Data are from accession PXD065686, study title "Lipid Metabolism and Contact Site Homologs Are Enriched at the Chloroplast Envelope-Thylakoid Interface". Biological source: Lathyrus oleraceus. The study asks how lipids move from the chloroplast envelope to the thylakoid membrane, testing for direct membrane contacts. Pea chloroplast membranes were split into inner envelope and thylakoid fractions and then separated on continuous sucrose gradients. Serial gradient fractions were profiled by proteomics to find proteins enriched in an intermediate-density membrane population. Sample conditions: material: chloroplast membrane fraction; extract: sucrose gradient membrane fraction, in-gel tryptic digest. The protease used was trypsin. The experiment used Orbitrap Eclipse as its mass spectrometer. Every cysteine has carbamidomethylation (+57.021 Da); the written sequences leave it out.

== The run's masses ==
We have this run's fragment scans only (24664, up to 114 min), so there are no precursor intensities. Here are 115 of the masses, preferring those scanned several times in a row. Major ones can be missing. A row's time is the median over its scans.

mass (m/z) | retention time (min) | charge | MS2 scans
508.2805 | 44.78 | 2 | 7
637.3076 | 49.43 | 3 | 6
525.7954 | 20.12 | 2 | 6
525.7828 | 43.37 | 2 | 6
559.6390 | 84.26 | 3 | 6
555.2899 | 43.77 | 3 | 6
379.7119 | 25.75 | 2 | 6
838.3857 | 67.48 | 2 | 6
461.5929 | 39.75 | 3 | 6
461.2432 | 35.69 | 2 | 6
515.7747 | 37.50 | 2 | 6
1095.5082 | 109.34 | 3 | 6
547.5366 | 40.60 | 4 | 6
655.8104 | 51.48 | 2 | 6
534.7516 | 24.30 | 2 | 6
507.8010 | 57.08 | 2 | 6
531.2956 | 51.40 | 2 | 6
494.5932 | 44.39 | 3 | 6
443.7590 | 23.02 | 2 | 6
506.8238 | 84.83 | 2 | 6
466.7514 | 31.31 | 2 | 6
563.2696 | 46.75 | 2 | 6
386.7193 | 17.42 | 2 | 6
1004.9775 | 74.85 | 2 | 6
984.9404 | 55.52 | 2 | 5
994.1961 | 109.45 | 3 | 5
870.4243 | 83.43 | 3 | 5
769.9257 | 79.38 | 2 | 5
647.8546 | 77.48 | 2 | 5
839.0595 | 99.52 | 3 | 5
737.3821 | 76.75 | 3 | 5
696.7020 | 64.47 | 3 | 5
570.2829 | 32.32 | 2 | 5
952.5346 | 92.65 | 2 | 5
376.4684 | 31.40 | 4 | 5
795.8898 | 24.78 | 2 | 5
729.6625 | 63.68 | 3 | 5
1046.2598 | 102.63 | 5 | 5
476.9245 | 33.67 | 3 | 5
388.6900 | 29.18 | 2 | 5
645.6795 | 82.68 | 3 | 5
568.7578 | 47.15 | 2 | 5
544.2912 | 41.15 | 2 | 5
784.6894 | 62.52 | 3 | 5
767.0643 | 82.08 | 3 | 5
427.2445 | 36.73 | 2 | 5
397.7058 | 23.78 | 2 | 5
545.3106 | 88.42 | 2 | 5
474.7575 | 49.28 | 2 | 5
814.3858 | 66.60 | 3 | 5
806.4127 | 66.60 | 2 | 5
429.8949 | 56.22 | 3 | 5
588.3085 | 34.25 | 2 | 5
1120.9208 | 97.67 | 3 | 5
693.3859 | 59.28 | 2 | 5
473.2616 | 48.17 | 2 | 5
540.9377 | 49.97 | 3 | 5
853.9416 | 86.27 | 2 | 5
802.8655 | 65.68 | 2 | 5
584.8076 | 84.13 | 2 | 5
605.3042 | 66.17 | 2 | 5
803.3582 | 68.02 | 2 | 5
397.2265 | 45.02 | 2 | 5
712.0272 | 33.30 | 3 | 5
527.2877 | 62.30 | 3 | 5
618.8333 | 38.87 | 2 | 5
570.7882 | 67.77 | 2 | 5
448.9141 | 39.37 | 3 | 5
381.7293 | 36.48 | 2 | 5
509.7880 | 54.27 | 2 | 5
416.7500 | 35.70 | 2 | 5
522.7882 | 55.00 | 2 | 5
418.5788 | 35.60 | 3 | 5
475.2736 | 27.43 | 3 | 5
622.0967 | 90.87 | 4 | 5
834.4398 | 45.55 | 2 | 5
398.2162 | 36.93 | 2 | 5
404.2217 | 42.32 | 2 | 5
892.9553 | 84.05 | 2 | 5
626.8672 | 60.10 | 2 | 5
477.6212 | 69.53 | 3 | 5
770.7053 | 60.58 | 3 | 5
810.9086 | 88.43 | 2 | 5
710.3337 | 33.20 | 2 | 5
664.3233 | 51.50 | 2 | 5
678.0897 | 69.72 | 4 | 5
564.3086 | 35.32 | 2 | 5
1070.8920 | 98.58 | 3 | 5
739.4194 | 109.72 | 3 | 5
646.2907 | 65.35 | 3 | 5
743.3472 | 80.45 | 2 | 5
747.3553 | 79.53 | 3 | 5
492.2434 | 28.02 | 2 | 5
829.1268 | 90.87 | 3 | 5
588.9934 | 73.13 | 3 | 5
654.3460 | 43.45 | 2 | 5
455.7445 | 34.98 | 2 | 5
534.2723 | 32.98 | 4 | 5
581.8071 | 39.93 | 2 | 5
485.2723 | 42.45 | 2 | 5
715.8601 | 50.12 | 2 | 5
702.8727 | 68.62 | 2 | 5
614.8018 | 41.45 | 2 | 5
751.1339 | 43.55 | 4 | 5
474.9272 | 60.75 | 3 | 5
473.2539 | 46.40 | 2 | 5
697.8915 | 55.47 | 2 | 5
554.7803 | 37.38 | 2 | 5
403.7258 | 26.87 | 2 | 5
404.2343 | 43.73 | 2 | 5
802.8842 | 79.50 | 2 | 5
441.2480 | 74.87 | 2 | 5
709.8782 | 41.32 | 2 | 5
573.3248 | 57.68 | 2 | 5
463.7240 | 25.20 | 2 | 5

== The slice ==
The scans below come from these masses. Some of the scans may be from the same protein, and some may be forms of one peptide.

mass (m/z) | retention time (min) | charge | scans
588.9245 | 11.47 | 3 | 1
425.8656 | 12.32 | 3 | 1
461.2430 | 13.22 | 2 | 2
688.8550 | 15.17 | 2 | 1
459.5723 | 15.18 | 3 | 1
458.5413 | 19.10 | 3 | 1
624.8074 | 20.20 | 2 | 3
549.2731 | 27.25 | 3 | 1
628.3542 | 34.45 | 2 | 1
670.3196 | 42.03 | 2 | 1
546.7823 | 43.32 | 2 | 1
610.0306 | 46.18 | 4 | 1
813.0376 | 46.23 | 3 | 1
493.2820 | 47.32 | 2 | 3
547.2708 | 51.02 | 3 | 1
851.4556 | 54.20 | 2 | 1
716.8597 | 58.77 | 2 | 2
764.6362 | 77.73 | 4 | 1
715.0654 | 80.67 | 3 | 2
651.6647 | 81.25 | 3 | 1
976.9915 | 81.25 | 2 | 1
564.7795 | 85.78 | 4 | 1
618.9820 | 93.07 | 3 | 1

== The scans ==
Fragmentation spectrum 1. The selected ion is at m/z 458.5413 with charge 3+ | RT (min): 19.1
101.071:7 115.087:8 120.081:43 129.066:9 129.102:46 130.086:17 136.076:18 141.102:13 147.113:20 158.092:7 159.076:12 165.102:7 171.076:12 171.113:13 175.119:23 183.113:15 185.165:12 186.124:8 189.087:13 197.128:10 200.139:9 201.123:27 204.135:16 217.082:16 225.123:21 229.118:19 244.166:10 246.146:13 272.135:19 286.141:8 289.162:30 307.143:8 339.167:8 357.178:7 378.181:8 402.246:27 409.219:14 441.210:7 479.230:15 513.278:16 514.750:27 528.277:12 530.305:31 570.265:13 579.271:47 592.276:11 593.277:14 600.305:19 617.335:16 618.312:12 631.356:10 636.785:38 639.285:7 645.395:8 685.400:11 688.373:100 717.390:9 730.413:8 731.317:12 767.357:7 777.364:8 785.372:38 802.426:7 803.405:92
Peptide matches:
- TDEAYNRDFSR - very strong
Source protein: Protein TIC 214 (ycf1, A0A0F6NG81)
Annotated peaks:
* 175.119 = y1
* 409.219 = y3
* 479.230 = y7++
* 514.750 = y8++
* 579.271 = y9++
* 636.785 = y10++
* 217.082 = b2
* 158.092 = y1-NH3
* 777.364 = y6-NH3
* 570.265 = y9-H2O++
* 189.087 = a2
* 120.081 = immonium F
* 136.076 = immonium Y

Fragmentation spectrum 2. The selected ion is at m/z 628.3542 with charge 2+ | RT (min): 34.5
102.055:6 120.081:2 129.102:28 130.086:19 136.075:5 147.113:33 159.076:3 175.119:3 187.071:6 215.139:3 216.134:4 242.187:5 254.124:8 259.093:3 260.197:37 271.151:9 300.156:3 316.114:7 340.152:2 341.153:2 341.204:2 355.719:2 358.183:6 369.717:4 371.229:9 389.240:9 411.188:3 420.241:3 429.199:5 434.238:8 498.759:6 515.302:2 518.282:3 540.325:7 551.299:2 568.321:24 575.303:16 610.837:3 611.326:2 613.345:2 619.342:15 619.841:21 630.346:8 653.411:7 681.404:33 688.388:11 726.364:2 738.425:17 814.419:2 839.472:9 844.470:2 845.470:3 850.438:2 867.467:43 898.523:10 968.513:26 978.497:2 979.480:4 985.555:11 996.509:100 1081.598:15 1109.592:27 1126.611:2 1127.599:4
Peptide matches:
- NRSPILGEELK - very strong
Source protein: Protein TIC 214 (ycf1, A0A0F6NG81)
Annotated peaks:
* 147.113 = y1
* 260.197 = y2
* 389.240 = y3
* 518.282 = y4
* 575.303 = y5
* 688.388 = y6
* 898.523 = y8
* 985.555 = y9
* 271.151 = b2
* 358.183 = b3
* 568.321 = b5
* 681.404 = b6
* 341.204 = b6++
* 738.425 = b7
* 369.717 = b7++
* 867.467 = b8
* 434.238 = b8++
* 996.509 = b9
* 498.759 = b9++
* 1109.592 = b10
* 129.102 = y1-H2O
* 130.086 = y1-NH3
* 242.187 = y2-H2O
* 371.229 = y3-H2O
* 254.124 = b2-NH3
* 341.153 = b3-NH3
* 551.299 = b5-NH3
* 850.438 = b8-NH3
* 978.497 = b9-H2O
* 979.480 = b9-NH3
* 540.325 = a5
* 653.411 = a6
* 839.472 = a8
* 968.513 = a9
* 1081.598 = a10
* 619.841 = precursor-NH3++
* 159.076 = internal GE-CO
* 187.071 = internal GE
* 259.093 = internal EE
* 300.156 = internal LGE
* 316.114 = internal GEE
* 429.199 = internal LGEE
* 102.055 = immonium E

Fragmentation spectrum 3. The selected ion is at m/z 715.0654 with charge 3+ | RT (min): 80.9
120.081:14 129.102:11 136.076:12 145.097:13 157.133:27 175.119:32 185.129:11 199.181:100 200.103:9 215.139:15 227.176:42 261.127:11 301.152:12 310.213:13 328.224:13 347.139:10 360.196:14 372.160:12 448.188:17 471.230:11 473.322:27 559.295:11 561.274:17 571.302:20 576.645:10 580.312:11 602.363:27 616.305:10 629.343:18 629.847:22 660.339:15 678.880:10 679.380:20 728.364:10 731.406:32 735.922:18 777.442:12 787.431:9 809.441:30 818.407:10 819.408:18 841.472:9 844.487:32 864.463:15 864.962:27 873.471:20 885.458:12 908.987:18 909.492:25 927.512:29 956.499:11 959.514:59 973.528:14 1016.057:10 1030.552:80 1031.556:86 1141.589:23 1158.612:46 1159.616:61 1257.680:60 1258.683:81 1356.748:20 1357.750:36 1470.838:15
Peptide matches:
- ILTAQM[+15.9949]LVVQGELEEGLKR - very strong
Source protein: Chloroplast lumen common family protein (KIW84_052083, A0A9D4WP59)
Annotated peaks:
* 175.119 = y1
* 473.322 = y4
* 602.363 = y5
* 731.406 = y6
* 844.487 = y7
* 973.528 = y8
* 1030.552 = y9
* 1158.612 = y10
* 1257.680 = y11
* 629.343 = y11++
* 1356.748 = y12
* 678.880 = y12++
* 227.176 = b2
* 328.224 = b3
* 787.431 = b7
* 956.499 = y8-NH3
* 1141.589 = y10-NH3
* 571.302 = y10-NH3++
* 310.213 = b3-H2O
* 199.181 = a2
* 200.103 = internal AQ
* 215.139 = internal LT
* 261.127 = internal M[+15.9949]L
* 301.152 = internal TAQ
* 347.139 = internal AQM[+15.9949]
* 360.196 = internal M[+15.9949]LV
* 448.188 = internal TAQM[+15.9949]
* 629.847 = y11++ isotope
* 1031.556 = y9 isotope
* 1159.616 = y10 isotope
* 1258.683 = y11 isotope

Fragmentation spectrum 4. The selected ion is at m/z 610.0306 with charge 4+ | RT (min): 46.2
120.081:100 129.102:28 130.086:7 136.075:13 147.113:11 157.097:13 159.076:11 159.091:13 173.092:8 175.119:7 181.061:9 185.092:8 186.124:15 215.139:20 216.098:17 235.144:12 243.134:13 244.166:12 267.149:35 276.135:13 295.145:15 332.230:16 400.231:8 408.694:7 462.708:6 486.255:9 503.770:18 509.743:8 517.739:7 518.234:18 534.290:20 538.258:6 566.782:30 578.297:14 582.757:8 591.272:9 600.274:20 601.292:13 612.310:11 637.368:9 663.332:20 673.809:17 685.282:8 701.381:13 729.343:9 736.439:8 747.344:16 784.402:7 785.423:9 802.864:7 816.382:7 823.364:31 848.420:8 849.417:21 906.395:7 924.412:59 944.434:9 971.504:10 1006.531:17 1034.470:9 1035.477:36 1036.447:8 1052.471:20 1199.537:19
Peptide matches:
- IEKDENSQFFFQTCESDGKK - very strong
Source protein: Protein TIC 214 (ycf1, A0A0F6NG81)
Annotated peaks:
* 147.113 = y1
* 332.230 = y3
* 534.290 = y5
* 663.332 = y6
* 823.364 = y7
* 924.412 = y8
* 462.708 = y8++
* 1052.471 = y9
* 1199.537 = y10
* 600.274 = y10++
* 673.809 = y11++
* 747.344 = y12++
* 243.134 = b2
* 486.255 = b4
* 729.343 = b6
* 816.382 = b7
* 408.694 = b7++
* 944.434 = b8
* 129.102 = y1-H2O
* 130.086 = y1-NH3
* 906.395 = y8-H2O
* 1034.470 = y9-H2O
* 517.739 = y9-H2O++
* 591.272 = y10-H2O++
* 802.864 = y13-NH3++
* 215.139 = a2
* 186.124 = internal GK
* 216.098 = internal SQ
* 267.149 = internal FF-CO
* 276.135 = internal QF
* 295.145 = internal FF
* 120.081 = immonium F

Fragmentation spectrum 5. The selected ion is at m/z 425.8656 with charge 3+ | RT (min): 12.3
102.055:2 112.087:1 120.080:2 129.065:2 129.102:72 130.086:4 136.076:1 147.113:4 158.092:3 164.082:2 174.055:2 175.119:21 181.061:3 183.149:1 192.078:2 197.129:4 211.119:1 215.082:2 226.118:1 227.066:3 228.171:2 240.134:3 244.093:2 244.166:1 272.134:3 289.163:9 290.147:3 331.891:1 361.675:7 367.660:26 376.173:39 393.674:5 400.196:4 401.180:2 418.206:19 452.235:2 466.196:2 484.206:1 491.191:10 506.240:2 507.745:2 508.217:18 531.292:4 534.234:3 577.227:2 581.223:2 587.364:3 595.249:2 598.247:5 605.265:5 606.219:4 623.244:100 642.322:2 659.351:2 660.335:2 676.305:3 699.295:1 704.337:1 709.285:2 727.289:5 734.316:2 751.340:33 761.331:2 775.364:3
Peptide matches:
- EDQKDEIENR - very strong
Source protein: Protein TIC 214 (ycf1, A0A0F6NG81)
Annotated peaks:
* 175.119 = y1
* 289.163 = y2
* 418.206 = y3
* 531.292 = y4
* 660.335 = y5
* 775.364 = y6
* 452.235 = y7++
* 158.092 = y1-NH3
* 272.134 = y2-NH3
* 400.196 = y3-H2O
* 401.180 = y3-NH3
* 642.322 = y5-H2O
* 507.745 = y8-NH3++
* 227.066 = b2-H2O
* 484.206 = b4-NH3
* 598.247 = b5-H2O
* 727.289 = b6-H2O
* 102.055 = a1
* 112.087 = immonium R-NH3

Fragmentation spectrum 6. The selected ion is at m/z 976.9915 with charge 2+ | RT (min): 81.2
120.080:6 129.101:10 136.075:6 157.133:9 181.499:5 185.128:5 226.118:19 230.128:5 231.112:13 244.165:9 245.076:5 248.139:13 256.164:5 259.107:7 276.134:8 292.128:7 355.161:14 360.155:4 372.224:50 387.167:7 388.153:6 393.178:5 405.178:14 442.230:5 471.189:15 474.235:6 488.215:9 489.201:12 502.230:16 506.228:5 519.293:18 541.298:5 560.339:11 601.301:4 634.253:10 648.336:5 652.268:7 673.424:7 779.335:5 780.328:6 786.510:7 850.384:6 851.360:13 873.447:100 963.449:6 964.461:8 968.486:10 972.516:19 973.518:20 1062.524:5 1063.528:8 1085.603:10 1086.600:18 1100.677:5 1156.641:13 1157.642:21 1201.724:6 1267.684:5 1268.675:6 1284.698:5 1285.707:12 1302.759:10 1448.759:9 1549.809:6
Peptide matches:
- QFETYQALVPQEFPQK - very strong
Source protein: Chloroplast lumen common family protein (KIW84_052083, A0A9D4WP59)
Annotated peaks:
* 372.224 = y3
* 519.293 = y4
* 648.336 = y5
* 873.447 = y7
* 972.516 = y8
* 1085.603 = y9
* 1156.641 = y10
* 1284.698 = y11
* 276.134 = b2
* 405.178 = b3
* 506.228 = b4
* 129.101 = y1-H2O
* 259.107 = b2-NH3
* 387.167 = b3-H2O
* 388.153 = b3-NH3
* 488.215 = b4-H2O
* 489.201 = b4-NH3
* 652.268 = b5-NH3
* 779.335 = b6-H2O
* 780.328 = b6-NH3
* 851.360 = b7-NH3
* 1062.524 = b9-H2O
* 248.139 = a2
* 968.486 = precursor-NH3++
* 157.133 = internal AL-CO
* 185.128 = internal AL
* 226.118 = internal PQ
* 292.128 = internal YQ
* 355.161 = internal PQE
* 393.178 = internal TYQ
* 502.230 = internal PQEF
* 120.080 = immonium F
* 136.075 = immonium Y
* 973.518 = y8 isotope

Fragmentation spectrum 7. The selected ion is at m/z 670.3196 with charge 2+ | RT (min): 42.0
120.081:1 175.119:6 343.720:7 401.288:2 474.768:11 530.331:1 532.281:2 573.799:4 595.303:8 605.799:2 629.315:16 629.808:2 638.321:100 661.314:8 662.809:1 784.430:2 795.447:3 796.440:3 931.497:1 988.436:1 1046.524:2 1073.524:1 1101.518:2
Peptide matches:
- EM[+15.9949]DFDREIIR - very strong
Source protein: Protein TIC 214 (ycf1, A0A0F6NG81)
Annotated peaks:
* 175.119 = y1
* 401.288 = y3
* 530.331 = y4
* 343.720 = y5++
* 474.768 = y7++
* 532.281 = y8++
* 605.799 = y9++
* 784.430 = y6-NH3
* 931.497 = y7-NH3
* 1046.524 = y8-NH3
* 573.799 = y9-CH4SO++
* 988.436 = b8-CH4SO
* 1101.518 = b9-CH4SO
* 638.321 = precursor-CH4SO++
* 661.314 = precursor-H2O++
* 120.081 = immonium F

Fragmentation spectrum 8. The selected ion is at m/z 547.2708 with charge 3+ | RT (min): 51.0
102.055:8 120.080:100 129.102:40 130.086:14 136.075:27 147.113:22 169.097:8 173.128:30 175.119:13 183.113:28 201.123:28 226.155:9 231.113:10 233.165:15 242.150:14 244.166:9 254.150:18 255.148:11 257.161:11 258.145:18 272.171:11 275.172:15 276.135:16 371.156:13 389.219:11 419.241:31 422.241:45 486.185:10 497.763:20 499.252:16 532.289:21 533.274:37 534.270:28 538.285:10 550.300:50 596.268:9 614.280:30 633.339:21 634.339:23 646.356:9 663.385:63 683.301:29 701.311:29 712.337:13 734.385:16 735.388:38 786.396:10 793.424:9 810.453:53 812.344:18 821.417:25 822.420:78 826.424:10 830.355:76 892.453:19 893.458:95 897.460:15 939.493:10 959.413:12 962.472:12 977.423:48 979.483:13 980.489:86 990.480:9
Peptide matches:
- KPGTDN[+0.9840]SEFLQFQK - very strong
Source protein: Protein TIC 214 (ycf1, A0A0F6NG81)
Annotated peaks:
* 147.113 = y1
* 275.172 = y2
* 422.241 = y3
* 550.300 = y4
* 663.385 = y5
* 810.453 = y6
* 939.493 = y7
* 226.155 = b2
* 499.252 = b5
* 614.280 = b6
* 701.311 = b7
* 830.355 = b8
* 977.423 = b9
* 129.102 = y1-H2O
* 130.086 = y1-NH3
* 257.161 = y2-H2O
* 258.145 = y2-NH3
* 532.289 = y4-H2O
* 533.274 = y4-NH3
* 646.356 = y5-NH3
* 793.424 = y6-NH3
* 596.268 = b6-H2O
* 683.301 = b7-H2O
* 812.344 = b8-H2O
* 959.413 = b9-H2O
* 242.150 = internal LQ
* 276.135 = internal QF
* 371.156 = internal PGTD
* 389.219 = internal FLQ
* 486.185 = internal PGTDN[+0.9840]
* 102.055 = immonium E
* 120.080 = immonium F

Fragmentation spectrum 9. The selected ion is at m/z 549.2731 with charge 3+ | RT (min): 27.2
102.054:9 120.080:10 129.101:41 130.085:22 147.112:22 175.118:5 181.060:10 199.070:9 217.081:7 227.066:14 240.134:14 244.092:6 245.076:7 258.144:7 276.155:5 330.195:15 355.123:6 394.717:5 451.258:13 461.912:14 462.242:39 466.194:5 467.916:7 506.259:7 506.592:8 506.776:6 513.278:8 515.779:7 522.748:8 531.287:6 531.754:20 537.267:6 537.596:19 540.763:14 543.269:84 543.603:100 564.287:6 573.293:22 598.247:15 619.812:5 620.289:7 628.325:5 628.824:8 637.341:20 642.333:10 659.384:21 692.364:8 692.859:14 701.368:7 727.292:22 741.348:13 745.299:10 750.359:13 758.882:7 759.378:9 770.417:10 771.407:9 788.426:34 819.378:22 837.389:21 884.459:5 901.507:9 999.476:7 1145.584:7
Against scan 5, this peptide measures about 370.22 Da heavier. Moved by the same mass, divided by the ion's charge: that scan's y2 to 659.384 (y5 here), y3 to 788.426 (y6 here), y4 to 901.507 (y7 here), y6 to 1145.584 (y9 here), y7++ to 637.341 (y10++ here).
Peptide matches:
- EDQKDEIENRLEK - very strong
Source protein: Protein TIC 214 (ycf1, A0A0F6NG81)
Annotated peaks:
* 147.112 = y1
* 276.155 = y2
* 659.384 = y5
* 330.195 = y5++
* 788.426 = y6
* 394.717 = y6++
* 901.507 = y7
* 451.258 = y7++
* 515.779 = y8++
* 1145.584 = y9
* 573.293 = y9++
* 637.341 = y10++
* 701.368 = y11++
* 467.916 = y11+++
* 758.882 = y12++
* 506.259 = y12+++
* 245.076 = b2
* 745.299 = b6
* 750.359 = b12++
* 129.101 = y1-H2O
* 130.085 = y1-NH3
* 258.144 = y2-H2O
* 770.417 = y6-H2O
* 506.776 = y8-H2O++
* 564.287 = y9-H2O++
* 628.824 = y10-NH3++
* 692.364 = y11-H2O++
* 692.859 = y11-NH3++
* 227.066 = b2-H2O
* 355.123 = b3-H2O
* 598.247 = b5-H2O
* 727.292 = b6-H2O
* 620.289 = b10-H2O++
* 741.348 = b12-H2O++
* 102.054 = a1
* 217.081 = a2
* 543.269 = precursor-H2O+++
* 244.092 = internal DQ
* 513.278 = internal IENR
* 506.592 = y12+++ isotope
* 543.603 = precursor-H2O+++ isotope
* 759.378 = y12++ isotope

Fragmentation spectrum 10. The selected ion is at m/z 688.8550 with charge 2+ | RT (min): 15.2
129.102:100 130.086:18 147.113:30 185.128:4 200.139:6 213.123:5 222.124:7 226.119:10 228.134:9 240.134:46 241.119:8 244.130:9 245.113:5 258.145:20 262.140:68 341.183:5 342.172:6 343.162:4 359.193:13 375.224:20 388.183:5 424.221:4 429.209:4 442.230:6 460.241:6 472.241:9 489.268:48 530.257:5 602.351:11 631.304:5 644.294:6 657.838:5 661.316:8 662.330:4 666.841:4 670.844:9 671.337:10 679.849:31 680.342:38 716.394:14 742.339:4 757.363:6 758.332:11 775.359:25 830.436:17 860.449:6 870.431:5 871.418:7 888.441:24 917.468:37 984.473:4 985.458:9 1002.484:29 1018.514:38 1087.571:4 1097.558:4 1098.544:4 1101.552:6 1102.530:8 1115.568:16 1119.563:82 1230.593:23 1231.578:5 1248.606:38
Peptide matches:
- KETTSNNINIDK - very strong
Source protein: Protein TIC 214 (ycf1, A0A0F6NG81)
Annotated peaks:
* 147.113 = y1
* 262.140 = y2
* 375.224 = y3
* 489.268 = y4
* 602.351 = y5
* 716.394 = y6
* 830.436 = y7
* 917.468 = y8
* 1018.514 = y9
* 1119.563 = y10
* 1248.606 = y11
* 258.145 = b2
* 359.193 = b3
* 460.241 = b4
* 661.316 = b6
* 775.359 = b7
* 388.183 = b7++
* 888.441 = b8
* 1002.484 = b9
* 1115.568 = b10
* 1230.593 = b11
* 129.102 = y1-H2O
* 130.086 = y1-NH3
* 244.130 = y2-H2O
* 245.113 = y2-NH3
* 472.241 = y4-NH3
* 1101.552 = y10-H2O
* 1102.530 = y10-NH3
* 1231.578 = y11-NH3
* 240.134 = b2-H2O
* 241.119 = b2-NH3
* 341.183 = b3-H2O
* 442.230 = b4-H2O
* 644.294 = b6-NH3
* 758.332 = b7-NH3
* 870.431 = b8-H2O
* 871.418 = b8-NH3
* 984.473 = b9-H2O
* 985.458 = b9-NH3
* 1097.558 = b10-H2O
* 1098.544 = b10-NH3
* 860.449 = a8
* 1087.571 = a10
* 679.849 = precursor-H2O++
* 680.342 = precursor-NH3++
* 200.139 = internal NI-CO
* 228.134 = internal NI
* 343.162 = internal NID
* 429.209 = internal SNNI

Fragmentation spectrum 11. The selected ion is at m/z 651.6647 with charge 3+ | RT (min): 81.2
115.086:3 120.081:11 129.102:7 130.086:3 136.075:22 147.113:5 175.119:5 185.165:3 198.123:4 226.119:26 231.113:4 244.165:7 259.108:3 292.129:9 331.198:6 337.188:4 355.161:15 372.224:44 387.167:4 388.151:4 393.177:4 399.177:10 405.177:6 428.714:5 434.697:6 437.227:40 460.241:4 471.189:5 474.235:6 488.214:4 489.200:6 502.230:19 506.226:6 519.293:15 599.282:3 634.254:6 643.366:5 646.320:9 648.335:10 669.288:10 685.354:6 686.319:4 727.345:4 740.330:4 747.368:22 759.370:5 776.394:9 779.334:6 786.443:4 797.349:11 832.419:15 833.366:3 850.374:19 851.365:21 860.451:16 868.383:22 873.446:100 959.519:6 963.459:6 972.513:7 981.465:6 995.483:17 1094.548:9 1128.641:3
The same neutral mass as scan 6, at another charge and at about the same time. Recurring here: scan 6's b3, b4, y3, y4, y5, y7 and y8.
Peptide matches:
- QFETYQALVPQEFPQK - very strong
Source protein: Chloroplast lumen common family protein (KIW84_052083, A0A9D4WP59)
Annotated peaks:
* 147.113 = y1
* 372.224 = y3
* 519.293 = y4
* 648.335 = y5
* 776.394 = y6
* 873.446 = y7
* 437.227 = y7++
* 972.513 = y8
* 405.177 = b3
* 506.226 = b4
* 669.288 = b5
* 797.349 = b6
* 868.383 = b7
* 981.465 = b8
* 129.102 = y1-H2O
* 130.086 = y1-NH3
* 759.370 = y6-NH3
* 428.714 = y7-NH3++
* 259.108 = b2-NH3
* 387.167 = b3-H2O
* 388.151 = b3-NH3
* 488.214 = b4-H2O
* 489.200 = b4-NH3
* 779.334 = b6-H2O
* 850.374 = b7-H2O
* 851.365 = b7-NH3
* 963.459 = b8-H2O
* 198.123 = internal PQ-CO
* 226.119 = internal PQ
* 292.129 = internal YQ
* 355.161 = internal PQE
* 393.177 = internal TYQ
* 502.230 = internal PQEF
* 599.282 = internal PQEFP
* 727.345 = internal PQEFPQ
* 120.081 = immonium F
* 136.075 = immonium Y
Probable co-eluting peptide: KAQVEEFYVITWESPK [z=3] - y2 244.165, y3 331.198, y4 460.241, y5 646.320, b6 685.354, y6 747.368, b7 832.419, y7 860.451, y8 959.519, b8 995.483, b9 1094.548

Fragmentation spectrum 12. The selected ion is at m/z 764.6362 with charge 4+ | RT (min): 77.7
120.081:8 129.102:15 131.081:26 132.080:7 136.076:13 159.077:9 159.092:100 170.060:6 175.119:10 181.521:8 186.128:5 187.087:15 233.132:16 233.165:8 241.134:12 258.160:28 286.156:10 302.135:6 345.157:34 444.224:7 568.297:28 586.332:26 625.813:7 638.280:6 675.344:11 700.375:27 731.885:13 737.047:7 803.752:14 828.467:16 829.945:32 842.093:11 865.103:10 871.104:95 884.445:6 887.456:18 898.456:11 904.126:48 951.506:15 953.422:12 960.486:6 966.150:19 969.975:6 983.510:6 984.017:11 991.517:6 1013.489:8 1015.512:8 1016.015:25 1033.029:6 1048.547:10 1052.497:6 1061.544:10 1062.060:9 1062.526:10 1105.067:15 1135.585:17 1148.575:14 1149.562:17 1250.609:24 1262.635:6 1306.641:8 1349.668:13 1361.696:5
Peptide matches:
- SAWVSDLSSGYKDPVLVDSGYKNPNSIR as its M+1 isotope - very strong
Source protein: Protein TIC 214 (ycf1, A0A0F6NG81)
Annotated peaks:
* 175.119 = y1
* 586.332 = y5
* 700.375 = y6
* 828.467 = y7
* 991.517 = y8
* 1048.547 = y9
* 1135.585 = y10
* 568.297 = y10++
* 1250.609 = y11
* 625.813 = y11++
* 1349.668 = y12
* 675.344 = y12++
* 731.885 = y13++
* 829.945 = y15++
* 887.456 = y16++
* 951.506 = y17++
* 1033.029 = y18++
* 1061.544 = y19++
* 1105.067 = y20++
* 737.047 = y20+++
* 1148.575 = y21++
* 803.752 = y22+++
* 1262.635 = y23++
* 842.093 = y23+++
* 871.104 = y24+++
* 904.126 = y25+++
* 966.150 = y26+++
* 159.077 = b2
* 345.157 = b3
* 444.224 = b4
* 960.486 = b18++
* 131.081 = a2
* 258.160 = internal WV-CO
* 286.156 = internal WV
* 302.135 = internal VSD
* 136.076 = immonium Y
* 159.092 = immonium W

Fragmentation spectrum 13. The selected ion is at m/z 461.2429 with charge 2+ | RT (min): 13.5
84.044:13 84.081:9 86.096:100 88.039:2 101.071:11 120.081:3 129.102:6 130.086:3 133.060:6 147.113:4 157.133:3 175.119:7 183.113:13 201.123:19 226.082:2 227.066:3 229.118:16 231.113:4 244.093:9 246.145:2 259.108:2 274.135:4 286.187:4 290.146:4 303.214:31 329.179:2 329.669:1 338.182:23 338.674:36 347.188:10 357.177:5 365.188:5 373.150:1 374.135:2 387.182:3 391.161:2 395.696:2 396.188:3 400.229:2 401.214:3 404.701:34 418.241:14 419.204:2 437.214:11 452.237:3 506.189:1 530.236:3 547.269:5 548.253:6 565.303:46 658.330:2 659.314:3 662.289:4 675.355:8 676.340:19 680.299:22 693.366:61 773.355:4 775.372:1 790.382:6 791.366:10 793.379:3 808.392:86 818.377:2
Peptide matches:
- IDQFDRK - very strong
Source protein: Protein TIC 214 (ycf1, A0A0F6NG81)
Annotated peaks:
* 147.113 = y1
* 303.214 = y2
* 418.241 = y3
* 565.303 = y4
* 693.366 = y5
* 347.188 = y5++
* 808.392 = y6
* 404.701 = y6++
* 229.118 = b2
* 357.177 = b3
* 775.372 = b6
* 129.102 = y1-H2O
* 130.086 = y1-NH3
* 286.187 = y2-NH3
* 400.229 = y3-H2O
* 401.214 = y3-NH3
* 675.355 = y5-H2O
* 676.340 = y5-NH3
* 338.182 = y5-H2O++
* 338.674 = y5-NH3++
* 790.382 = y6-H2O
* 791.366 = y6-NH3
* 395.696 = y6-H2O++
* 396.188 = y6-NH3++
* 201.123 = a2
* 329.179 = a3
* 452.237 = precursor-H2O++
* 244.093 = internal DQ
* 391.161 = internal DQF
* 419.204 = internal FDR
* 506.189 = internal DQFD
* 84.044 = immonium Q-NH3
* 84.081 = immonium K-NH3
* 86.096 = immonium L/I
* 88.039 = immonium D
* 101.071 = immonium Q
* 120.081 = immonium F

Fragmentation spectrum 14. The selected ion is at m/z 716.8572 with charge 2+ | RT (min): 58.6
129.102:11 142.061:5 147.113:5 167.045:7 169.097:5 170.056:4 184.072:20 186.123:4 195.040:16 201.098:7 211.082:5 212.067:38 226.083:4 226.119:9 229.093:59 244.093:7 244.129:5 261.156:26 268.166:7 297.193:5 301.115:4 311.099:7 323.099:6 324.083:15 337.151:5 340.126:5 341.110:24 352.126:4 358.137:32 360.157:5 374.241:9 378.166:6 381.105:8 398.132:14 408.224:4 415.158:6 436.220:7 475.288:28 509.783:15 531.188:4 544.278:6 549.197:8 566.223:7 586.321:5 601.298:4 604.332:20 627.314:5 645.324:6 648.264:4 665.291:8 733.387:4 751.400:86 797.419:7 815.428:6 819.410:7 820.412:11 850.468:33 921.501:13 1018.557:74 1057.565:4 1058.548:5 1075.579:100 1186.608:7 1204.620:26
Peptide matches:
- NNEGPAVFETLNK - very strong
Source protein: Chloroplast lumen common family protein (KIW84_052083, A0A9D4WP59)
Annotated peaks:
* 147.113 = y1
* 261.156 = y2
* 374.241 = y3
* 475.288 = y4
* 604.332 = y5
* 751.400 = y6
* 850.468 = y7
* 921.501 = y8
* 1018.557 = y9
* 509.783 = y9++
* 1075.579 = y10
* 1204.620 = y11
* 229.093 = b2
* 358.137 = b3
* 415.158 = b4
* 129.102 = y1-H2O
* 244.129 = y2-NH3
* 586.321 = y5-H2O
* 733.387 = y6-H2O
* 1057.565 = y10-H2O
* 1058.548 = y10-NH3
* 1186.608 = y11-H2O
* 211.082 = b2-H2O
* 212.067 = b2-NH3
* 340.126 = b3-H2O
* 341.110 = b3-NH3
* 398.132 = b4-NH3
* 566.223 = b6-NH3
* 665.291 = b7-NH3
* 201.098 = a2
* 169.097 = internal PA
* 226.083 = internal NE-H2O
* 226.119 = internal GPA
* 244.093 = internal NE
* 268.166 = internal PAV
* 301.115 = internal NEG
* 360.157 = internal FET-H2O
* 378.166 = internal FET
* 544.278 = internal PAVFE
* 645.324 = internal PAVFET

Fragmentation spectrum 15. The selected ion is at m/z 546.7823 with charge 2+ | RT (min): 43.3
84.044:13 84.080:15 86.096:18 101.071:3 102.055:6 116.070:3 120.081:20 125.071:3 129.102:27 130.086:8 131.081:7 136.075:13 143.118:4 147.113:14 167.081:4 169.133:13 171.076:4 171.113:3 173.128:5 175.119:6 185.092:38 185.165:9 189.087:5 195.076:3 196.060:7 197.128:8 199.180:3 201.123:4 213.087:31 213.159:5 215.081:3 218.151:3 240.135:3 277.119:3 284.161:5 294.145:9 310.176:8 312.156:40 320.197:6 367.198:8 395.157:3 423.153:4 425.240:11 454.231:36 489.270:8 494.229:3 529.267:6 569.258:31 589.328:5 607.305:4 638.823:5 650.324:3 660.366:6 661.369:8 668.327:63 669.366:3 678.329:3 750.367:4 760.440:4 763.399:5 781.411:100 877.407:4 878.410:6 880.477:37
Peptide matches:
- DPVLVDSGYK - very strong
Source protein: Protein TIC 214 (ycf1, A0A0F6NG81)
Annotated peaks:
* 147.113 = y1
* 310.176 = y2
* 367.198 = y3
* 454.231 = y4
* 569.258 = y5
* 668.327 = y6
* 781.411 = y7
* 880.477 = y8
* 489.270 = y9++
* 213.087 = b2
* 312.156 = b3
* 425.240 = b4
* 129.102 = y1-H2O
* 130.086 = y1-NH3
* 763.399 = y7-H2O
* 195.076 = b2-H2O
* 294.145 = b3-H2O
* 185.092 = a2
* 284.161 = a3
* 169.133 = internal PV-CO
* 185.165 = internal VL-CO
* 197.128 = internal PV
* 213.159 = internal VL
* 423.153 = internal DSGY
* 84.080 = immonium K-NH3
* 86.096 = immonium L/I
* 136.075 = immonium Y

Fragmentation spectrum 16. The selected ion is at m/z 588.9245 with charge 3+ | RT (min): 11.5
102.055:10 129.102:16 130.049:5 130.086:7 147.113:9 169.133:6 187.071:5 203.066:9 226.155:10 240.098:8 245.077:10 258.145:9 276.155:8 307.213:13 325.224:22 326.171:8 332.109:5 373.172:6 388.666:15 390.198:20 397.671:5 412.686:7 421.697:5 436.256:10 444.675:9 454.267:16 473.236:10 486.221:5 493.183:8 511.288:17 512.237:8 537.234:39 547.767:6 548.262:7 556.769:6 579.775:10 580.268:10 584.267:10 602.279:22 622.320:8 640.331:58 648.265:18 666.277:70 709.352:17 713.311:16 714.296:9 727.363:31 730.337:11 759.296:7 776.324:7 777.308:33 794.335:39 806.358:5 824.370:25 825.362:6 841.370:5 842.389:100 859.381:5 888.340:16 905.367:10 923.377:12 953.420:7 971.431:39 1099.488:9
Peptide matches:
- KPVEGESDEQEM[+15.9949]NEK - very strong
Source protein: Chloroplast lumen common family protein (KIW84_052083, A0A9D4WP59)
Annotated peaks:
* 147.113 = y1
* 276.155 = y2
* 390.198 = y3
* 537.234 = y4
* 666.277 = y5
* 794.335 = y6
* 397.671 = y6++
* 923.377 = y7
* 226.155 = b2
* 325.224 = b3
* 454.267 = b4
* 511.288 = b5
* 640.331 = b6
* 727.363 = b7
* 842.389 = b8
* 421.697 = b8++
* 971.431 = b9
* 486.221 = b9++
* 1099.488 = b10
* 129.102 = y1-H2O
* 130.086 = y1-NH3
* 258.145 = y2-H2O
* 373.172 = y3-NH3
* 473.236 = y4-CH4SO
* 602.279 = y5-CH4SO
* 648.265 = y5-H2O
* 730.337 = y6-CH4SO
* 776.324 = y6-H2O
* 777.308 = y6-NH3
* 388.666 = y6-H2O++
* 859.381 = y7-CH4SO
* 905.367 = y7-H2O
* 307.213 = b3-H2O
* 436.256 = b4-H2O
* 622.320 = b6-H2O
* 709.352 = b7-H2O
* 825.362 = b8-NH3
* 953.420 = b9-H2O
* 187.071 = internal EG
* 203.066 = internal SD
* 245.077 = internal DE
* 326.171 = internal PVE
* 332.109 = internal ESD
* 512.237 = internal PVEGE
* 102.055 = immonium E

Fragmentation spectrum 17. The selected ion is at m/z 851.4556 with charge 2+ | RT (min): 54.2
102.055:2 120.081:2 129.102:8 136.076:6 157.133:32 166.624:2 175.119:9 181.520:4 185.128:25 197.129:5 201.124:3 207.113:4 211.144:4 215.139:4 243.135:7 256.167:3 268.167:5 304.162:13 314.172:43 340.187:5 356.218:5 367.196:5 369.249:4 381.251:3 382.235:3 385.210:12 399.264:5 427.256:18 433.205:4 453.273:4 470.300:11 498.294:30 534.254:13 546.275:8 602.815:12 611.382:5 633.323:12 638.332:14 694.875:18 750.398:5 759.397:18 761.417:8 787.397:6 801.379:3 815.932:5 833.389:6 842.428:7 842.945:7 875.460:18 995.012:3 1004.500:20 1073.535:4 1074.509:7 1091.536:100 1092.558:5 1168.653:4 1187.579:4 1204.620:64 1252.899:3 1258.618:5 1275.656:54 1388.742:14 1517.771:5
Peptide matches:
- ALELAISENKVTEER - very strong
Source protein: Chloroplast lumen common family protein (KIW84_052083, A0A9D4WP59)
Annotated peaks:
* 175.119 = y1
* 304.162 = y2
* 433.205 = y3
* 534.254 = y4
* 633.323 = y5
* 761.417 = y6
* 875.460 = y7
* 1004.500 = y8
* 1091.536 = y9
* 546.275 = y9++
* 1204.620 = y10
* 602.815 = y10++
* 1275.656 = y11
* 638.332 = y11++
* 1388.742 = y12
* 694.875 = y12++
* 1517.771 = y13
* 759.397 = y13++
* 815.932 = y14++
* 185.128 = b2
* 314.172 = b3
* 427.256 = b4
* 498.294 = b5
* 611.382 = b6
* 1168.653 = b11
* 1074.509 = y9-NH3
* 750.398 = y13-H2O++
* 157.133 = a2
* 399.264 = a4
* 470.300 = a5
* 842.945 = precursor-NH3++
* 201.124 = internal IS
* 215.139 = internal LE-CO
* 243.135 = internal LE
* 356.218 = internal LEL
* 102.055 = immonium E

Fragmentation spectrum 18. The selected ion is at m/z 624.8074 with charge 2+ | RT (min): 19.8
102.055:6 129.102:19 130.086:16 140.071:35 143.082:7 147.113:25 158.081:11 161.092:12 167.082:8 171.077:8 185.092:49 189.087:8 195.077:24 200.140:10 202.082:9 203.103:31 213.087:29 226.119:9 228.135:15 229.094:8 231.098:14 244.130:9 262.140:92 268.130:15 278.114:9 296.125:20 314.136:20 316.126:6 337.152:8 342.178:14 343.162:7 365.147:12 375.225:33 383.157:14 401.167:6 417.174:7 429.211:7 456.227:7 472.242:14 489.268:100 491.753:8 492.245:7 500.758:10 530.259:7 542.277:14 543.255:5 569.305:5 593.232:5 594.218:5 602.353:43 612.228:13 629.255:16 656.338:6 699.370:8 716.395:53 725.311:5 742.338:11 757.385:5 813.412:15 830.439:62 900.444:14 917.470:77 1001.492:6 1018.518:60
Compared with scan 10, this peptide measures about 128.10 Da lighter. Recurring here: scan 10's y2, y3, y4, y5, y6, y7, y8 and y9. Moved by the same mass: scan 10's b3 to 231.098 (b2 here).
Peptide matches:
- ETTSNNINIDK - very strong
Source protein: Protein TIC 214 (ycf1, A0A0F6NG81)
Annotated peaks:
* 147.113 = y1
* 262.140 = y2
* 375.225 = y3
* 489.268 = y4
* 602.353 = y5
* 716.395 = y6
* 830.439 = y7
* 917.470 = y8
* 1018.518 = y9
* 231.098 = b2
* 129.102 = y1-H2O
* 130.086 = y1-NH3
* 244.130 = y2-H2O
* 472.242 = y4-NH3
* 699.370 = y6-NH3
* 813.412 = y7-NH3
* 900.444 = y8-NH3
* 1001.492 = y9-NH3
* 500.758 = y9-H2O++
* 213.087 = b2-H2O
* 314.136 = b3-H2O
* 401.167 = b4-H2O
* 629.255 = b6-H2O
* 742.338 = b7-H2O
* 102.055 = a1
* 203.103 = a2
* 161.092 = internal TS-CO
* 171.077 = internal TS-H2O
* 189.087 = internal TS
* 200.140 = internal NI-CO
* 202.082 = internal SN
* 228.135 = internal NI
* 229.094 = internal NN
* 316.126 = internal SNN
* 342.178 = internal NNI
* 343.162 = internal NID
* 417.174 = internal TSNN
* 429.211 = internal SNNI

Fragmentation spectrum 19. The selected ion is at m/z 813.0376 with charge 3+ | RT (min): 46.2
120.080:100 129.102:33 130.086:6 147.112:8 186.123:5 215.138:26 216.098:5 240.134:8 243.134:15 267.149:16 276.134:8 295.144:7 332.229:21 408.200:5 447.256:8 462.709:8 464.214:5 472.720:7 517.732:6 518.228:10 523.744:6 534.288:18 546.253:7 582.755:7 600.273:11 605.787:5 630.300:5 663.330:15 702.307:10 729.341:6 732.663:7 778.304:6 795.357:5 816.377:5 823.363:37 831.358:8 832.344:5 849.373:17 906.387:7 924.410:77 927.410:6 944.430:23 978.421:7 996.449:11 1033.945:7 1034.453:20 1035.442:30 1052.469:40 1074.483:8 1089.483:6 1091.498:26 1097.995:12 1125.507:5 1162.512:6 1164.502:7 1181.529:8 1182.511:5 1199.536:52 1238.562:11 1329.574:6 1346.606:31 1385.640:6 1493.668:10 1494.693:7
Same neutral mass as scan 4, at another charge and at about the same time. The peaks in common include that scan's y5, y6, y7, y8, y8++, y9, y10 and y10++.
Peptide matches:
- IEKDENSQFFFQTCESDGKK - very strong
Source protein: Protein TIC 214 (ycf1, A0A0F6NG81)
Annotated peaks:
* 147.112 = y1
* 332.229 = y3
* 447.256 = y4
* 534.288 = y5
* 663.330 = y6
* 823.363 = y7
* 924.410 = y8
* 462.709 = y8++
* 1052.469 = y9
* 1199.536 = y10
* 600.273 = y10++
* 1346.606 = y11
* 1493.668 = y12
* 1033.945 = y17++
* 1097.995 = y18++
* 1162.512 = y19++
* 243.134 = b2
* 729.341 = b6
* 816.377 = b7
* 944.430 = b8
* 472.720 = b8++
* 1091.498 = b9
* 546.253 = b9++
* 1238.562 = b10
* 1385.640 = b11
* 129.102 = y1-H2O
* 130.086 = y1-NH3
* 1034.453 = y9-H2O
* 1035.442 = y9-NH3
* 517.732 = y9-H2O++
* 518.228 = y9-NH3++
* 1181.529 = y10-H2O
* 1182.511 = y10-NH3
* 1329.574 = y11-NH3
* 1089.483 = y18-NH3++
* 927.410 = b8-NH3
* 1074.483 = b9-NH3
* 215.138 = a2
* 186.123 = internal GK
* 216.098 = internal SQ
* 267.149 = internal FF-CO
* 276.134 = internal QF
* 295.144 = internal FF
* 120.080 = immonium F

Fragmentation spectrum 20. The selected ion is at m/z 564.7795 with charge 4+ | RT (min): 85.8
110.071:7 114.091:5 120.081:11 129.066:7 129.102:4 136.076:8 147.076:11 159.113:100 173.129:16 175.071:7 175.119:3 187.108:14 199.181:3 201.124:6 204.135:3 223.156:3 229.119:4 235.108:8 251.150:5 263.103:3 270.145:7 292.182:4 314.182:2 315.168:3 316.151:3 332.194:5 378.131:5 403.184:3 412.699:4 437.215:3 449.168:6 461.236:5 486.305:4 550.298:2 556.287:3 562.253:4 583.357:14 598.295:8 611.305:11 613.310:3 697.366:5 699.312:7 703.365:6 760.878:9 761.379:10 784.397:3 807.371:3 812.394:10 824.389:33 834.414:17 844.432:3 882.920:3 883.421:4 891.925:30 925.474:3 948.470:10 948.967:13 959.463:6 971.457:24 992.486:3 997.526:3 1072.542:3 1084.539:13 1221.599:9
Peptide matches:
- SVSSLDFDALHLFPEHEQGK - very strong
Source protein: Protein TIC 214 (ycf1, A0A0F6NG81)
Annotated peaks:
* 204.135 = y2
* 332.194 = y3
* 461.236 = y4
* 598.295 = y5
* 824.389 = y7
* 412.699 = y7++
* 971.457 = y8
* 1084.539 = y9
* 1221.599 = y10
* 611.305 = y10++
* 703.365 = y12++
* 760.878 = y13++
* 834.414 = y14++
* 891.925 = y15++
* 948.470 = y16++
* 187.108 = b2
* 129.102 = y1-H2O
* 314.182 = y3-H2O
* 315.168 = y3-NH3
* 807.371 = y7-NH3
* 882.920 = y15-H2O++
* 883.421 = y15-NH3++
* 159.113 = a2
* 147.076 = internal SS-CO
* 175.071 = internal SS
* 223.156 = internal LH-CO
* 229.119 = internal LD
* 235.108 = internal DF-CO
* 251.150 = internal LH
* 263.103 = internal DF
* 378.131 = internal DFD
* 403.184 = internal SSLD
* 449.168 = internal DFDA
* 110.071 = immonium H
* 120.081 = immonium F
* 761.379 = y13++ isotope
* 948.967 = y16++ isotope
Probable co-eluting peptide: ISDILFFDR [z=2] - y1 175.119, b2 201.124, b3 316.151, y3 437.215, y5 697.366, y7 925.474

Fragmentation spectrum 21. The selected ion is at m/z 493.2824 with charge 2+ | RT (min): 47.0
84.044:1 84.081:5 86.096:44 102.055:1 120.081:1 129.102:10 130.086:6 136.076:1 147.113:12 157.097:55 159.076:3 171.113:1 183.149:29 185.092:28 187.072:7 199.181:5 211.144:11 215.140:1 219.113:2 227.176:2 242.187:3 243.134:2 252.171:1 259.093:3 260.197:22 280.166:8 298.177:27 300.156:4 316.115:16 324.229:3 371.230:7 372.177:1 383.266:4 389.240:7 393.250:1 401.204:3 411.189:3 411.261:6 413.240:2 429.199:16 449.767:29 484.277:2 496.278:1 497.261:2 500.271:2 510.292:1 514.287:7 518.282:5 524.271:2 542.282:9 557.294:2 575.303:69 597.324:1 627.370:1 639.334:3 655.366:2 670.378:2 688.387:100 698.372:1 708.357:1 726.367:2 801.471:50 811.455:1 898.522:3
Compared with scan 2, the neutral mass is about 270.14 Da lighter. Shared peaks include scan 2's y1, y2, y3, y4, y5, y6 and y8. Moved by the same mass: that scan's b5 to 298.177 (b3 here), b6 to 411.261 (b4 here), b8 to 597.324 (b6 here), b9 to 726.367 (b7 here).
Peptide matches:
- SPILGEELK - very strong
Source protein: Protein TIC 214 (ycf1, A0A0F6NG81)
Annotated peaks:
* 147.113 = y1
* 260.197 = y2
* 389.240 = y3
* 518.282 = y4
* 575.303 = y5
* 688.387 = y6
* 801.471 = y7
* 898.522 = y8
* 449.767 = y8++
* 185.092 = b2
* 298.177 = b3
* 411.261 = b4
* 597.324 = b6
* 726.367 = b7
* 129.102 = y1-H2O
* 130.086 = y1-NH3
* 242.187 = y2-H2O
* 371.230 = y3-H2O
* 500.271 = y4-H2O
* 557.294 = y5-H2O
* 670.378 = y6-H2O
* 280.166 = b3-H2O
* 393.250 = b4-H2O
* 708.357 = b7-H2O
* 157.097 = a2
* 383.266 = a4
* 698.372 = a7
* 484.277 = precursor-H2O++
* 159.076 = internal GE-CO
* 171.113 = internal LG
* 183.149 = internal PI-CO
* 187.072 = internal GE
* 199.181 = internal IL-CO
* 211.144 = internal PI
* 215.140 = internal EL-CO
* 227.176 = internal IL
* 243.134 = internal EL
* 259.093 = internal EE
* 300.156 = internal LGE
* 316.115 = internal GEE
* 324.229 = internal PIL
* 372.177 = internal EEL
* 413.240 = internal ILGE
* 429.199 = internal LGEE
* 510.292 = internal PILGE
* 639.334 = internal PILGEE
* 84.044 = immonium E-H2O
* 84.081 = immonium K-NH3
* 86.096 = immonium L/I
* 102.055 = immonium E

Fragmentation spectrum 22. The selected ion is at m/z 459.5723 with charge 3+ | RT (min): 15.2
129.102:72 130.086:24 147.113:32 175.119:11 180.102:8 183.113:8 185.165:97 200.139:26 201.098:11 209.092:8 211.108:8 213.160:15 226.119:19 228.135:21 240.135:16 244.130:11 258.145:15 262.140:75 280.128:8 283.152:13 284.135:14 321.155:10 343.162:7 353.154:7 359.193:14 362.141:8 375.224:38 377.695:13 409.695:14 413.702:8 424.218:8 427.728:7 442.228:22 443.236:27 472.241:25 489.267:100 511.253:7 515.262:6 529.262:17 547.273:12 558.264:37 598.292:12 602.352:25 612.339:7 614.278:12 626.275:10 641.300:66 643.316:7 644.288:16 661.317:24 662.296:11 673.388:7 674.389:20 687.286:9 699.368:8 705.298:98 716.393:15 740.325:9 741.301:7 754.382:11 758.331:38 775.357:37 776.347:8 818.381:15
Same neutral mass as scan 10, at another charge and at about the same time. Recurring here: scan 10's b6, b7, y1, y2, y3, y4, y5 and y6.
Peptide matches:
- KETTSNNINIDK - very strong
Source protein: Protein TIC 214 (ycf1, A0A0F6NG81)
Annotated peaks:
* 147.113 = y1
* 262.140 = y2
* 375.224 = y3
* 489.267 = y4
* 602.352 = y5
* 716.393 = y6
* 258.145 = b2
* 359.193 = b3
* 180.102 = b3++
* 547.273 = b5
* 661.317 = b6
* 775.357 = b7
* 129.102 = y1-H2O
* 130.086 = y1-NH3
* 244.130 = y2-H2O
* 472.241 = y4-NH3
* 699.368 = y6-NH3
* 240.135 = b2-H2O
* 442.228 = b4-H2O
* 529.262 = b5-H2O
* 644.288 = b6-NH3
* 758.331 = b7-NH3
* 200.139 = internal NI-CO
* 228.135 = internal NI
* 343.162 = internal NID

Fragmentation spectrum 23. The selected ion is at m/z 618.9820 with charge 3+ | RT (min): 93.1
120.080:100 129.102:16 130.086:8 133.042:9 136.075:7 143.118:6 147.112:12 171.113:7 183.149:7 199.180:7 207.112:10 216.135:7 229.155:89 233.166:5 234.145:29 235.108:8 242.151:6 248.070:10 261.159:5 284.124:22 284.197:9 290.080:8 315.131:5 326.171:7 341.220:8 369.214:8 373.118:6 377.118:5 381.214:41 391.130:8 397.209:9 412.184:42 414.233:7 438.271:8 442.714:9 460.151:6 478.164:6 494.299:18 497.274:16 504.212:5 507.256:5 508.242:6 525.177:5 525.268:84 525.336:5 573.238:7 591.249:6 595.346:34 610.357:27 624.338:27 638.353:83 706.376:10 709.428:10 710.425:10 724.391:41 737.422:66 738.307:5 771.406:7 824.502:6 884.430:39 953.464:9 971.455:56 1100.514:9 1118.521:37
Peptide matches:
- LPGEQIVFSCETLFSK - very strong
Source protein: Protein TIC 214 (ycf1, A0A0F6NG81)
Annotated peaks:
* 147.112 = y1
* 234.145 = y2
* 381.214 = y3
* 494.299 = y4
* 595.346 = y5
* 724.391 = y6
* 442.714 = y7++
* 971.455 = y8
* 1118.521 = y9
* 397.209 = b4
* 525.268 = b5
* 638.353 = b6
* 737.422 = b7
* 129.102 = y1-H2O
* 130.086 = y1-NH3
* 216.135 = y2-H2O
* 706.376 = y6-H2O
* 1100.514 = y9-H2O
* 507.256 = b5-H2O
* 508.242 = b5-NH3
* 183.149 = a2
* 369.214 = a4
* 497.274 = a5
* 610.357 = a6
* 709.428 = a7
* 207.112 = internal FS-CO
* 233.166 = internal LF-CO
* 235.108 = internal FS
* 242.151 = internal QI
* 248.070 = internal SC
* 261.159 = internal LF
* 284.124 = internal PGE
* 290.080 = internal CE
* 315.131 = internal GEQ
* 341.220 = internal QIV
* 373.118 = internal CET-H2O
* 391.130 = internal CET
* 412.184 = internal PGEQ
* 478.164 = internal SCET
* 504.212 = internal CETL
* 624.338 = internal PGEQIV
* 120.080 = immonium F
* 133.042 = immonium C(cam)

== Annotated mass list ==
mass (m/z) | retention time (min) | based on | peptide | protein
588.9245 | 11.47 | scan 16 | KPVEGESDEQEM[+15.9949]NEK | Chloroplast lumen common family protein (A0A9D4WP59)
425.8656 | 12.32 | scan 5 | EDQKDEIENR | ycf1
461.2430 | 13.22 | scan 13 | IDQFDRK | ycf1
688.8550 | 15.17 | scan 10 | KETTSNNINIDK | ycf1
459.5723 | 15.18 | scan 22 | KETTSNNINIDK | ycf1
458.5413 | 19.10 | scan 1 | TDEAYNRDFSR | ycf1
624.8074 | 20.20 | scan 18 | ETTSNNINIDK | ycf1
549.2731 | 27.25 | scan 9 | EDQKDEIENRLEK | ycf1
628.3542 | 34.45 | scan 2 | NRSPILGEELK | ycf1
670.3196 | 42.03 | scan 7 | EM[+15.9949]DFDREIIR | ycf1
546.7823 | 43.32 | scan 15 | DPVLVDSGYK | ycf1
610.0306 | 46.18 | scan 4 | IEKDENSQFFFQTCESDGKK | ycf1
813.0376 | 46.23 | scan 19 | IEKDENSQFFFQTCESDGKK | ycf1
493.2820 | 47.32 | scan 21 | SPILGEELK | ycf1
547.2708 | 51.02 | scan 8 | KPGTDN[+0.9840]SEFLQFQK | ycf1
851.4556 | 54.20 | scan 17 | ALELAISENKVTEER | Chloroplast lumen common family protein (A0A9D4WP59)
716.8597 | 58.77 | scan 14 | NNEGPAVFETLNK | Chloroplast lumen common family protein (A0A9D4WP59)
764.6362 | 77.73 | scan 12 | SAWVSDLSSGYKDPVLVDSGYKNPNSIR as its M+1 isotope | ycf1
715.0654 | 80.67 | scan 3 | ILTAQM[+15.9949]LVVQGELEEGLKR | Chloroplast lumen common family protein (A0A9D4WP59)
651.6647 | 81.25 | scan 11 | QFETYQALVPQEFPQK | Chloroplast lumen common family protein (A0A9D4WP59)
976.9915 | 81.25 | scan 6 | QFETYQALVPQEFPQK | Chloroplast lumen common family protein (A0A9D4WP59)
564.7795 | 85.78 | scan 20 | SVSSLDFDALHLFPEHEQGK | ycf1
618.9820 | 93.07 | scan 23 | LPGEQIVFSCETLFSK | ycf1

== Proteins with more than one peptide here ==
- Scans 1, 2, 4, 5, 7, 8, 9, 10, 12, 13, 15, 18, 19, 20, 21, 22 and 23: 15 peptides of Protein TIC 214 (ycf1, A0A0F6NG81). These scans cover residues 114-141, 301-312, 348-367, 520-526, 546-565, 637-663, 682-691, 739-752, 760-772 and 957-967 of its 1720 residues.
- Scans 3, 6, 11, 14, 16 and 17: 5 peptides of Chloroplast lumen common family protein (KIW84_052083, A0A9D4WP59). These scans cover residues 116-130, 220-247, 251-269 and 303-318 of its 348 residues.